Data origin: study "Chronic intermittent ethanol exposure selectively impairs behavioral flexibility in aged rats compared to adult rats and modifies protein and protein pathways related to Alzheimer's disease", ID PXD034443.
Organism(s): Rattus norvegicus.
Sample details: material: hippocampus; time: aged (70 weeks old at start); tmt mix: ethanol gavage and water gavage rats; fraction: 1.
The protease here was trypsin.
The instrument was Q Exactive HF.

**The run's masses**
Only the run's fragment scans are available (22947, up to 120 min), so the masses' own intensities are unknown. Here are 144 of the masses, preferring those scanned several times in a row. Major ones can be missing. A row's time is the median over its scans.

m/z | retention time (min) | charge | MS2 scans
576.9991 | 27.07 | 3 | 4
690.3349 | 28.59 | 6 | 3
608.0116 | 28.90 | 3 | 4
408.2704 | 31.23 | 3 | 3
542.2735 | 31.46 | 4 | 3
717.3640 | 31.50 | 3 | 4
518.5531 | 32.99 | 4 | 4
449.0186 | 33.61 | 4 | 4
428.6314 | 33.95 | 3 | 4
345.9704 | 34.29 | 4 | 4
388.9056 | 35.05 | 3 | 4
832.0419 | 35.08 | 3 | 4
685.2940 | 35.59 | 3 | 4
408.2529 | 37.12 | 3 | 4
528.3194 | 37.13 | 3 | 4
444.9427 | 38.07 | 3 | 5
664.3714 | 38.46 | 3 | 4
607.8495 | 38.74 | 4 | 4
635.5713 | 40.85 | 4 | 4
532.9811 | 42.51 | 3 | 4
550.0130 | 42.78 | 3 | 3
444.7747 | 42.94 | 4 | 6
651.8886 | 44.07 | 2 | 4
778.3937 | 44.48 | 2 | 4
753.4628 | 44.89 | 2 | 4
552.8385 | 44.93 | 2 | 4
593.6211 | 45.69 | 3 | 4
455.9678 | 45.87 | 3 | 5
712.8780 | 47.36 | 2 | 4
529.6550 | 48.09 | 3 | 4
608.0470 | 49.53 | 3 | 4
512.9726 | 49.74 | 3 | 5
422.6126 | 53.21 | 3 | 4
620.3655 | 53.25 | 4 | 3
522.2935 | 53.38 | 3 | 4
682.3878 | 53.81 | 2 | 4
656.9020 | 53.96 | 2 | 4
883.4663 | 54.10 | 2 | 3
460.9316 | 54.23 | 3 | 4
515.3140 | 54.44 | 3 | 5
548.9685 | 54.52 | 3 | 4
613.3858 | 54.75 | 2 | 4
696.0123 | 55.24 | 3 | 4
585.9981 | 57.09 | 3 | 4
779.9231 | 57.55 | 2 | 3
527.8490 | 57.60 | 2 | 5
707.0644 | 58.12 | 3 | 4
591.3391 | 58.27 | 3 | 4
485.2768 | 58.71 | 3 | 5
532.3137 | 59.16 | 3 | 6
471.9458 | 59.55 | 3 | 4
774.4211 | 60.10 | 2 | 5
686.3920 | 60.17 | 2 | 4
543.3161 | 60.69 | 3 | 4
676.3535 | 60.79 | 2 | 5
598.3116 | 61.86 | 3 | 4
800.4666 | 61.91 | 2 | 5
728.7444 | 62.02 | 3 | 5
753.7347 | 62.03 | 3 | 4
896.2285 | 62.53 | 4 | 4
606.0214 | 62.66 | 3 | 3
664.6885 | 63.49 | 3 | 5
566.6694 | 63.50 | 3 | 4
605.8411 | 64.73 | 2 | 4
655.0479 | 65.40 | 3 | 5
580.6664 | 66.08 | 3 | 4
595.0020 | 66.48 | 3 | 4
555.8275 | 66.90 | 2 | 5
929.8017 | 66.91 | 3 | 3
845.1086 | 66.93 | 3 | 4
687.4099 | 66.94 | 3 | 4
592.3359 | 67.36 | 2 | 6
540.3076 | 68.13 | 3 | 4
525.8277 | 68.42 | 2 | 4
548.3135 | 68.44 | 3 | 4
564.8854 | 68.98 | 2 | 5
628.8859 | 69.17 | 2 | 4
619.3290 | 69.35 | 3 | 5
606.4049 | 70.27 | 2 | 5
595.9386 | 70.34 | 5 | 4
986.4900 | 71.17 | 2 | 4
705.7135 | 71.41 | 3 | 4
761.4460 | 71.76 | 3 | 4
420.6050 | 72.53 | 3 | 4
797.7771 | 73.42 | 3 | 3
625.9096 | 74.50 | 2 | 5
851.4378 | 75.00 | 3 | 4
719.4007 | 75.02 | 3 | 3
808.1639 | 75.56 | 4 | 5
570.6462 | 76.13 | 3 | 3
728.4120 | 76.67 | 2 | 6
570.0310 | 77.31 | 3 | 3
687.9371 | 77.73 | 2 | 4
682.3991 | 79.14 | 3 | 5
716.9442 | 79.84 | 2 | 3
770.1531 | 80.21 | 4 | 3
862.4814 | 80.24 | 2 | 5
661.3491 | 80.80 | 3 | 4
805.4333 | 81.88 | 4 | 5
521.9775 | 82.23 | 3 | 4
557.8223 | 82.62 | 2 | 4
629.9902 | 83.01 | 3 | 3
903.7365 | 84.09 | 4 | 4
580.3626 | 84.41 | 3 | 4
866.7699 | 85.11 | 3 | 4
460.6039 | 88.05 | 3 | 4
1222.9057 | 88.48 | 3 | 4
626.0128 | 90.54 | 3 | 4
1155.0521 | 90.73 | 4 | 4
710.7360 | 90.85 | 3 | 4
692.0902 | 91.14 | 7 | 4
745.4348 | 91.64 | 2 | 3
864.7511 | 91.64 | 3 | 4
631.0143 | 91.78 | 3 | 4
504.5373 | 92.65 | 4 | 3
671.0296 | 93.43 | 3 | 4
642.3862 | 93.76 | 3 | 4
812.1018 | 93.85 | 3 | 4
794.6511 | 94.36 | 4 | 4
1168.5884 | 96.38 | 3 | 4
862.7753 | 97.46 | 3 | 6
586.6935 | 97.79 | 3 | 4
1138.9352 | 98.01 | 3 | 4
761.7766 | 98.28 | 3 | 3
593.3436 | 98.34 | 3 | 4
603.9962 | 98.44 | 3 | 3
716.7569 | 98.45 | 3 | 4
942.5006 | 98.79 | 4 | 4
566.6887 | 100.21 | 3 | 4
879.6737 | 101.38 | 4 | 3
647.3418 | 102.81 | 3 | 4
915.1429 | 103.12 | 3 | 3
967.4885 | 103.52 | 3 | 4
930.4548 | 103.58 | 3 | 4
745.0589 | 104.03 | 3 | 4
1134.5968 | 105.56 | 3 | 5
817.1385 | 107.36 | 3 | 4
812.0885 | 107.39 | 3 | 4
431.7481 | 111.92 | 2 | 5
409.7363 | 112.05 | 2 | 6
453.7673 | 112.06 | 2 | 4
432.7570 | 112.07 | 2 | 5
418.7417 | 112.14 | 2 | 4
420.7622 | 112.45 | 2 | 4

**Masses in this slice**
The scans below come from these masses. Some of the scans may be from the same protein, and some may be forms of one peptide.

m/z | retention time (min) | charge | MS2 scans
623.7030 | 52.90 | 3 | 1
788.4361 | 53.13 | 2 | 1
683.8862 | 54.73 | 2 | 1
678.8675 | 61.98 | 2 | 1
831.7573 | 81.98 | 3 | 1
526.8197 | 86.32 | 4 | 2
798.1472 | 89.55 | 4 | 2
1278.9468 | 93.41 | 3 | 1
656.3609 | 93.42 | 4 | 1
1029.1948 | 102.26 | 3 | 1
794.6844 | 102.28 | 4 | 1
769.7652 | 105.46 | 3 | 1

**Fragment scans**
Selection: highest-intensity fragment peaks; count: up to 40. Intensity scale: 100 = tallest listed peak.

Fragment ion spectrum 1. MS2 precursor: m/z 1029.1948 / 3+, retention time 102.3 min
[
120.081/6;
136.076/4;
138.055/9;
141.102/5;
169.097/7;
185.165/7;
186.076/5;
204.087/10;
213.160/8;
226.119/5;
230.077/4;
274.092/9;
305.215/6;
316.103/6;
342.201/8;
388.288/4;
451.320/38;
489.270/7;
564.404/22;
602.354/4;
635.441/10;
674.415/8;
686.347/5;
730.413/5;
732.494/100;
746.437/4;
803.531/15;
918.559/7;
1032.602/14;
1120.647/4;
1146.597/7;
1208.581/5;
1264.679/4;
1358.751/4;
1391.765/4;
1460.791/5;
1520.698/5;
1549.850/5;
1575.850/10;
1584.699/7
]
Peak labels: imm. F = 120.081 | int(AP-CO) = 141.102 | int(AP) = 169.097 | a2 = 185.165 | b2 = 213.160 | int(ND) = 230.077 | cleaved tag = 305.215 | b3 = 342.201 | y1 = 451.320 | b4 = 489.270 | y2 = 564.404 | b5 = 602.354 | y3 = 635.441 | b6 = 730.413 | y4 = 732.494 | y5 = 803.531 | y6 = 918.559 | y7 = 1032.602 | b10 = 1208.581
Rank 1: IVEFLQSFDEITAMTGDGVNDAPALK(+304.21) 0.99

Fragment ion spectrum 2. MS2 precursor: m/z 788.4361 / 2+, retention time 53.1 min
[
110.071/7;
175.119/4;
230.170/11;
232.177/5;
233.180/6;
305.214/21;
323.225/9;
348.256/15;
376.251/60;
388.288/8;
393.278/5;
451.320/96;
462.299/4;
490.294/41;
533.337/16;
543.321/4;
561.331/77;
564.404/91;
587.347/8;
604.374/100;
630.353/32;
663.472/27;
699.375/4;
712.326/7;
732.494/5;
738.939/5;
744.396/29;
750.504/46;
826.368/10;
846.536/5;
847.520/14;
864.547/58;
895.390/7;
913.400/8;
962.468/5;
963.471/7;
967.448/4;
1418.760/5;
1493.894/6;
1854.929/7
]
Peak labels: cleaved tag = 305.214 | a1 = 348.256 | b1 = 376.251 | y1 = 451.320 | a2 = 462.299 | b2 = 490.294 | a3 = 533.337 | b3-H2O = 543.321 | b3 = 561.331 | y2 = 564.404 | y3 = 663.472 | b4 = 712.326 | y4-H2O = 732.494 | y4 = 750.504 | b5 = 826.368 | y5-H2O = 846.536 | y5-NH3 = 847.520 | y5 = 864.547 | b6-H2O = 895.390 | b6 = 913.400
Rank 1: (+304.21)-ANAC(+47.98)NSVIK(+304.21) 0.90

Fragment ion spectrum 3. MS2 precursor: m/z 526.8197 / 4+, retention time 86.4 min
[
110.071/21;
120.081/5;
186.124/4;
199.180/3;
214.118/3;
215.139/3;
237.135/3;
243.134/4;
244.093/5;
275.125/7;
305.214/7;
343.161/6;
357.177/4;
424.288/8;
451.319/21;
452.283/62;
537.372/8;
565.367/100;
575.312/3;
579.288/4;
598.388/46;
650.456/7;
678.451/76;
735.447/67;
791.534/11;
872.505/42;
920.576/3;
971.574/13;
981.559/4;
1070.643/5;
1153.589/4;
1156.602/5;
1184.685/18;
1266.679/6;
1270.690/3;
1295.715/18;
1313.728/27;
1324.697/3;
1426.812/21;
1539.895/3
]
Peak labels: imm. H = 110.071 | imm. F = 120.081 | int(NV-CO) = 186.124 | int(NV) = 214.118 | int(LE-CO) = 215.139 | int(VH) = 237.135 | int(LE) = 243.134 | int(EN) = 244.093 | int(HH) = 275.125 | cleaved tag = 305.214 | int(ENV) = 343.161 | int(LEN) = 357.177 | a1 = 424.288 | y1 = 451.319 | b1 = 452.283 | a2 = 537.372 | b2 = 565.367 | y2 = 598.388 | a3 = 650.456 | b3 = 678.451 | y3 = 735.447 | b4 = 791.534 | y4 = 872.505 | b5 = 920.576 | y5 = 971.574 | y6 = 1070.643 | y7 = 1184.685 | y8-H2O = 1295.715 | y8 = 1313.728 | y9 = 1426.812 | y10 = 1539.895
Rank 1: (+304.21)-FLLLENVVHHFK(+304.21) 0.99

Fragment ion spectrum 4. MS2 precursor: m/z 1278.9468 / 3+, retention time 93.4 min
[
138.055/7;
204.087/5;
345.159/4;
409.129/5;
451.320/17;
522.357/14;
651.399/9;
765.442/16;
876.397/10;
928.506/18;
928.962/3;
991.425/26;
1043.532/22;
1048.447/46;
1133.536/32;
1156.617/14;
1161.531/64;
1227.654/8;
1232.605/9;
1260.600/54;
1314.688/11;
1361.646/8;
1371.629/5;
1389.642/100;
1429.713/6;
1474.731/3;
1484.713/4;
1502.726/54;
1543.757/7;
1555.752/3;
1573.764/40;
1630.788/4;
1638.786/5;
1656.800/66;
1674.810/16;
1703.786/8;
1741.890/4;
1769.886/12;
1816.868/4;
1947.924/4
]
Peak labels: int(IC(+57.02)A) = 345.159 | y1 = 451.320 | y2 = 522.357 | y3 = 651.399 | y4 = 765.442 | b4 = 876.397 | y5 = 928.506 | b5 = 991.425 | y6 = 1043.532 | b6 = 1048.447 | a7 = 1133.536 | y7 = 1156.617 | b7 = 1161.531 | y8 = 1227.654 | a8 = 1232.605 | b8 = 1260.600 | y9 = 1314.688 | a9 = 1361.646 | b9-H2O = 1371.629 | b9 = 1389.642 | y10 = 1429.713 | a10 = 1474.731 | b10-H2O = 1484.713 | b10 = 1502.726 | y11 = 1543.757 | b11-H2O = 1555.752 | b11 = 1573.764 | b12-H2O = 1656.800 | b12 = 1674.810 | y12 = 1703.786 | b13-H2O = 1769.886 | y13 = 1816.868 | b14 = 1947.924
Rank 1: (+304.21)-C(+57.02)HQ(-17.03)YDGLVELATIC(+57.02)ALC(+57.02)NDSALDYNEAK(+304.21) 0.70

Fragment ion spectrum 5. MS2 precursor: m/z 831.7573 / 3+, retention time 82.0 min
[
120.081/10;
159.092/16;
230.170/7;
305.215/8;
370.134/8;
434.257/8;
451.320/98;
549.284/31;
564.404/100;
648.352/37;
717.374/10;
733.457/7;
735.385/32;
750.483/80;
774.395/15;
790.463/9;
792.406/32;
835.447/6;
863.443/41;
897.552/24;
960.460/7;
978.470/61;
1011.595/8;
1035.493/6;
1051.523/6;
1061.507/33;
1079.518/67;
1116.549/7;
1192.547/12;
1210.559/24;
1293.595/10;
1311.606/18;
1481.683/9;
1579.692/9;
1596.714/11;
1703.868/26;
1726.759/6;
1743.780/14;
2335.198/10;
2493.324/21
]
Peak labels: imm. F = 120.081 | imm. W = 159.092 | cleaved tag = 305.215 | b1 = 434.257 | y1 = 451.320 | b2 = 549.284 | y2 = 564.404 | b3 = 648.352 | b4-H2O = 717.374 | y3-NH3 = 733.457 | b4 = 735.385 | y3 = 750.483 | b5-H2O = 774.395 | b5 = 792.406 | a6 = 835.447 | b6 = 863.443 | y4 = 897.552 | b7-H2O = 960.460 | b7 = 978.470 | y5 = 1011.595 | a8 = 1051.523 | b8-H2O = 1061.507 | b8 = 1079.518 | b9-H2O = 1192.547 | b9 = 1210.559 | b10-H2O = 1293.595 | b10 = 1311.606 | b13-NH3 = 1579.692 | b13 = 1596.714 | b14-NH3 = 1726.759 | b14 = 1743.780
Rank 1: (+304.21)-EDVSGADTMTGNNFWLK(+304.21) 0.99

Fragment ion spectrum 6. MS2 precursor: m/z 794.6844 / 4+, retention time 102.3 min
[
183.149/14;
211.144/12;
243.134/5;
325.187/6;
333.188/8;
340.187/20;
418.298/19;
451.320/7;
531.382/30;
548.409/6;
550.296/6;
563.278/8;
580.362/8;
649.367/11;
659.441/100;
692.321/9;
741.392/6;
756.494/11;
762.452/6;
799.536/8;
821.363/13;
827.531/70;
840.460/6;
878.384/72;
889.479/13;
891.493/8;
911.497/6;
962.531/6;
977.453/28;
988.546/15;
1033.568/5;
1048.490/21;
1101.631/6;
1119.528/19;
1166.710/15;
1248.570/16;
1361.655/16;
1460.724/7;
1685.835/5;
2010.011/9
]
Peak labels: int(PL-CO) = 183.149 | int(PL) = 211.144 | int(LE) = 243.134 | int(PLGG) = 325.187 | y3 = 333.188 | int(PLE) = 340.187 | b1 = 418.298 | b2 = 531.382 | y5 = 563.278 | b3 = 659.441 | y6 = 692.321 | b4 = 756.494 | a5 = 799.536 | y7 = 821.363 | b5 = 827.531 | y8 = 878.384 | y9 = 977.453 | y10 = 1048.490 | y11 = 1119.528 | b8 = 1166.710 | y12 = 1248.570 | y13 = 1361.655 | y14 = 1460.724 | y17 = 1685.835 | y21 = 2010.011
Rank 1: (+304.21)-LLQPAPLEPLGGPGAVLEAAVGEETEGTR 0.99

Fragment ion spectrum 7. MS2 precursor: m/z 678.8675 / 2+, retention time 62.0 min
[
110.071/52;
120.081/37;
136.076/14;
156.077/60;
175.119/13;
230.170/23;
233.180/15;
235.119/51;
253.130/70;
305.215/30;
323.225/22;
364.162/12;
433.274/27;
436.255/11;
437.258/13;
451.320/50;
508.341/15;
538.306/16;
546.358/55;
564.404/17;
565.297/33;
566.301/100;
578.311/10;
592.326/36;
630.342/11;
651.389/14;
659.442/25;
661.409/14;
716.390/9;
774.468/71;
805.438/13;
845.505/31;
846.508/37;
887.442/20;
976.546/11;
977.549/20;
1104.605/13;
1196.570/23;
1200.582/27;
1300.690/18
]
Peak labels: imm. H = 110.071 | y1 = 156.077 | y2-H2O = 235.119 | y2 = 253.130 | cleaved tag = 305.215 | y3-NH3 = 364.162 | b2 = 433.274 | b3 = 546.358 | b4 = 659.442 | b5 = 774.468 | b6 = 845.505 | b7 = 976.546 | b8 = 1104.605
Rank 1: (+304.21)-GAIIDAMQPH 0.99

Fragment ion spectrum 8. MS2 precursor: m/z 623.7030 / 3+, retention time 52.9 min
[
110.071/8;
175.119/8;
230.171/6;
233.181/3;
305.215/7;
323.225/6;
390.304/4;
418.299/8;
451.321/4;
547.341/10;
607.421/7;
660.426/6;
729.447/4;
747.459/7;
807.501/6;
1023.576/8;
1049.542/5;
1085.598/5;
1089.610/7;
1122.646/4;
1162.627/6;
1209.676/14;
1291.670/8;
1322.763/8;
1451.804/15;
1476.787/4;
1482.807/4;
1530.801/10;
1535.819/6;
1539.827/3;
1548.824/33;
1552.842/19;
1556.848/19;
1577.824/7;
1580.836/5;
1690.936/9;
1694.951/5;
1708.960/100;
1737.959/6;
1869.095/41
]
Peak labels: y1 = 175.119 | cleaved tag = 305.215 | a1 = 390.304 | b1 = 418.299 | b2 = 547.341 | y2 = 607.421 | b3 = 660.426 | b4-H2O = 729.447 | b4 = 747.459 | y4 = 807.501 | y6 = 1023.576 | y7 = 1122.646 | y8 = 1209.676 | y9 = 1322.763 | y10 = 1451.804 | precursor = 1869.095
Rank 1: (+304.21)-IEISVSEAEK(+304.21)R 0.99

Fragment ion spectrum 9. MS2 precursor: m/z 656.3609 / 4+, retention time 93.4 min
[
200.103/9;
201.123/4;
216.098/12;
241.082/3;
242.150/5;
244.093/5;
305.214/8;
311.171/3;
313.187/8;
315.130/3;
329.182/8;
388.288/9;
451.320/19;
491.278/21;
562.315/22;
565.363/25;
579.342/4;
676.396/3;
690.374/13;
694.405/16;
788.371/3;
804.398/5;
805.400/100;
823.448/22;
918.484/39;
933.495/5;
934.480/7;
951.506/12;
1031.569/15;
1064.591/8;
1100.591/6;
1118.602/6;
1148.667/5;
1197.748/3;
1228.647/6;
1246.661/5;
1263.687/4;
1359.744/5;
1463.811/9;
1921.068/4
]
Peak labels: int(AQ) = 200.103 | int(LS) = 201.123 | int(SQ) = 216.098 | int(QI) = 242.150 | int(QD) = 244.093 | cleaved tag = 305.214 | int(LSQ-H2O) = 311.171 | int(QIA) = 313.187 | int(AQD) = 315.130 | int(LSQ) = 329.182 | y1 = 451.320 | b2 = 491.278 | b3 = 562.315 | y2 = 565.363 | y3-H2O = 676.396 | b4 = 690.374 | y3 = 694.405 | b5-NH3 = 788.371 | b5 = 805.400 | y4 = 823.448 | b6 = 918.484 | y5-H2O = 933.495 | y5-NH3 = 934.480 | y5 = 951.506 | b7 = 1031.569 | y6 = 1064.591 | b8-H2O = 1100.591 | b8 = 1118.602 | b9-H2O = 1228.647 | b9 = 1246.661 | y8 = 1263.687 | b10 = 1359.744
Rank 1: (+304.21)-GEAQDLLSQIAQLQEENK(+304.21) 0.99

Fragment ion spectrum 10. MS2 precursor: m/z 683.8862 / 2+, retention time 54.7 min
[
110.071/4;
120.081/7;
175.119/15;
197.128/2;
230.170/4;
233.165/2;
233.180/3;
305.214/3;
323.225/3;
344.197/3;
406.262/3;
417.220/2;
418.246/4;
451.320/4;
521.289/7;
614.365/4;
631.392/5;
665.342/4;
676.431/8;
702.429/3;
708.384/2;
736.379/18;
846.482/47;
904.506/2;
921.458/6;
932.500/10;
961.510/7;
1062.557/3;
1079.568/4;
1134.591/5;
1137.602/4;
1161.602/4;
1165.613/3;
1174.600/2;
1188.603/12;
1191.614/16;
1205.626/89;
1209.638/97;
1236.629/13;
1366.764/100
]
Peak labels: imm. F = 120.081 | y1 = 175.119 | cleaved tag = 305.214 | int(PVF) = 344.197 | b1 = 406.262 | y3-NH3 = 418.246 | b2 = 521.289 | y5-NH3 = 614.365 | y5 = 631.392 | b4 = 665.342 | y6 = 702.429 | a5 = 708.384 | b5 = 736.379 | y8 = 846.482 | a7 = 904.506 | b7 = 932.500 | y9 = 961.510 | b8 = 1079.568 | precursor = 1366.764
Rank 1: (+304.21)-TDGSAPVFIR 0.99

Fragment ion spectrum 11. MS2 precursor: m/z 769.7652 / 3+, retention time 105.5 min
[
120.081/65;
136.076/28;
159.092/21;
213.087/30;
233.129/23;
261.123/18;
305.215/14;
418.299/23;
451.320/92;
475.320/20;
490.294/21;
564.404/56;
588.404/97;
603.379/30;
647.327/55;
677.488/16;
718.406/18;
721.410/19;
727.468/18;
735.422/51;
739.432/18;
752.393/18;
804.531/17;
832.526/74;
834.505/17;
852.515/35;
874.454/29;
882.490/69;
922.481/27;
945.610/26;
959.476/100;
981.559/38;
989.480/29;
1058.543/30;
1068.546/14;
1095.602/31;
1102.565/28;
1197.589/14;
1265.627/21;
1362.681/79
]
Peak labels: imm. F = 120.081 | imm. Y = 136.076 | int(PY-CO) = 233.129 | int(PY) = 261.123 | cleaved tag = 305.215 | b1 = 418.299 | b2 = 475.320 | b3 = 588.404 | y5 = 647.327 | a5 = 804.531 | b5 = 832.526 | y7 = 874.454 | b6 = 945.610 | y8 = 989.480 | y9 = 1102.565 | y10 = 1265.627 | y11 = 1362.681
Rank 1: (+304.21)-IGLPFIPYLDNLPNFNR 0.99

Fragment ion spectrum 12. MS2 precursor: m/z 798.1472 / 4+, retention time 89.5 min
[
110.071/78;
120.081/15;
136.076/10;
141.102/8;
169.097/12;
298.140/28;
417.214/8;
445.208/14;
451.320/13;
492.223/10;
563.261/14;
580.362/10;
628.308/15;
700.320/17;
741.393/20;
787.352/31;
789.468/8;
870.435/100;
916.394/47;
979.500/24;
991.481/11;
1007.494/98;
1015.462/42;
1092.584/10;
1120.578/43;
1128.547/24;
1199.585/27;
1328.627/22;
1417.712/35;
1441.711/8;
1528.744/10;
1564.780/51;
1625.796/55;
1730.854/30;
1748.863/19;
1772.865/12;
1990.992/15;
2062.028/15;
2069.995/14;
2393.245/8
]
Peak labels: imm. H = 110.071 | imm. F = 120.081 | imm. Y = 136.076 | int(PA-CO) = 141.102 | int(PA) = 169.097 | int(PAE) = 298.140 | int(PAEF) = 445.208 | y4 = 492.223 | y5 = 563.261 | b2 = 628.308 | y6 = 700.320 | b3 = 741.393 | y7 = 787.352 | b4 = 870.435 | y8 = 916.394 | a5 = 979.500 | b5 = 1007.494 | y9 = 1015.462 | a6 = 1092.584 | b6 = 1120.578 | y10 = 1128.547 | y11 = 1199.585 | y12 = 1328.627 | b9 = 1417.712 | y13 = 1441.711 | y14 = 1528.744 | b10 = 1564.780 | y15 = 1625.796 | b12-H2O = 1730.854 | b12 = 1748.863 | y16 = 1772.865 | b14 = 1990.992 | b15 = 2062.028 | y19 = 2069.995
Rank 1: (+304.21)-YC(+57.02)LEHLPAEFPSLEALVESHAGMER 0.99

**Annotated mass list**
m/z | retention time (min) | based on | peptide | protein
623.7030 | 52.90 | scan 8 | (+304.21)-IEISVSEAEK(+304.21)R | Snx4
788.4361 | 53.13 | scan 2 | (+304.21)-ANAC(+47.98)NSVIK(+304.21) | Atp2a2
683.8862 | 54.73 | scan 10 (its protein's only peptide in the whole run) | (+304.21)-TDGSAPVFIR | Acsf3 (rests on one peptide)
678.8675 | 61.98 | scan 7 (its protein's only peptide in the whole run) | (+304.21)-GAIIDAMQPH | Vwa1 (rests on one peptide)
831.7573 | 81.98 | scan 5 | (+304.21)-EDVSGADTMTGNNFWLK(+304.21) | Snx4
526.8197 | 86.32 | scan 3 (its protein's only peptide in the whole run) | (+304.21)-FLLLENVVHHFK(+304.21) | Ip6k1 (rests on one peptide)
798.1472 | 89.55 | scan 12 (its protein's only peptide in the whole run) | (+304.21)-YC(+57.02)LEHLPAEFPSLEALVESHAGMER | Sh2d5 (rests on one peptide)
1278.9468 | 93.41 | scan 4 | (+304.21)-C(+57.02)HQ(-17.03)YDGLVELATIC(+57.02)ALC(+57.02)NDSALDYNEAK(+304.21) (uncertain) | Atp2a2, if the peptide is right
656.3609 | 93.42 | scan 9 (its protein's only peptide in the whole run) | (+304.21)-GEAQDLLSQIAQLQEENK(+304.21) | Rilpl1 (rests on one peptide)
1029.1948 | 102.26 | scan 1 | IVEFLQSFDEITAMTGDGVNDAPALK(+304.21) | Atp2a2
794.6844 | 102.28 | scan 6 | (+304.21)-LLQPAPLEPLGGPGAVLEAAVGEETEGTR | Snx4
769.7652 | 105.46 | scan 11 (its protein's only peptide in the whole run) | (+304.21)-IGLPFIPYLDNLPNFNR | Gspt1 (rests on one peptide)

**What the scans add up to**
- Scans 1 and 2: 2 peptides of Sarcoplasmic/endoplasmic reticulum calcium ATPase 2 (Atp2a2, P11507). These scans cover residues 468-476 and 686-711 of its 1043 residues. Scan 4 may belong here too.
- Scans 5, 6 and 8: 3 peptides of Sorting nexin-4 (Snx4, A0A8I6AAD8). These scans cover residues 11-56 and 58-68 of its 461 residues.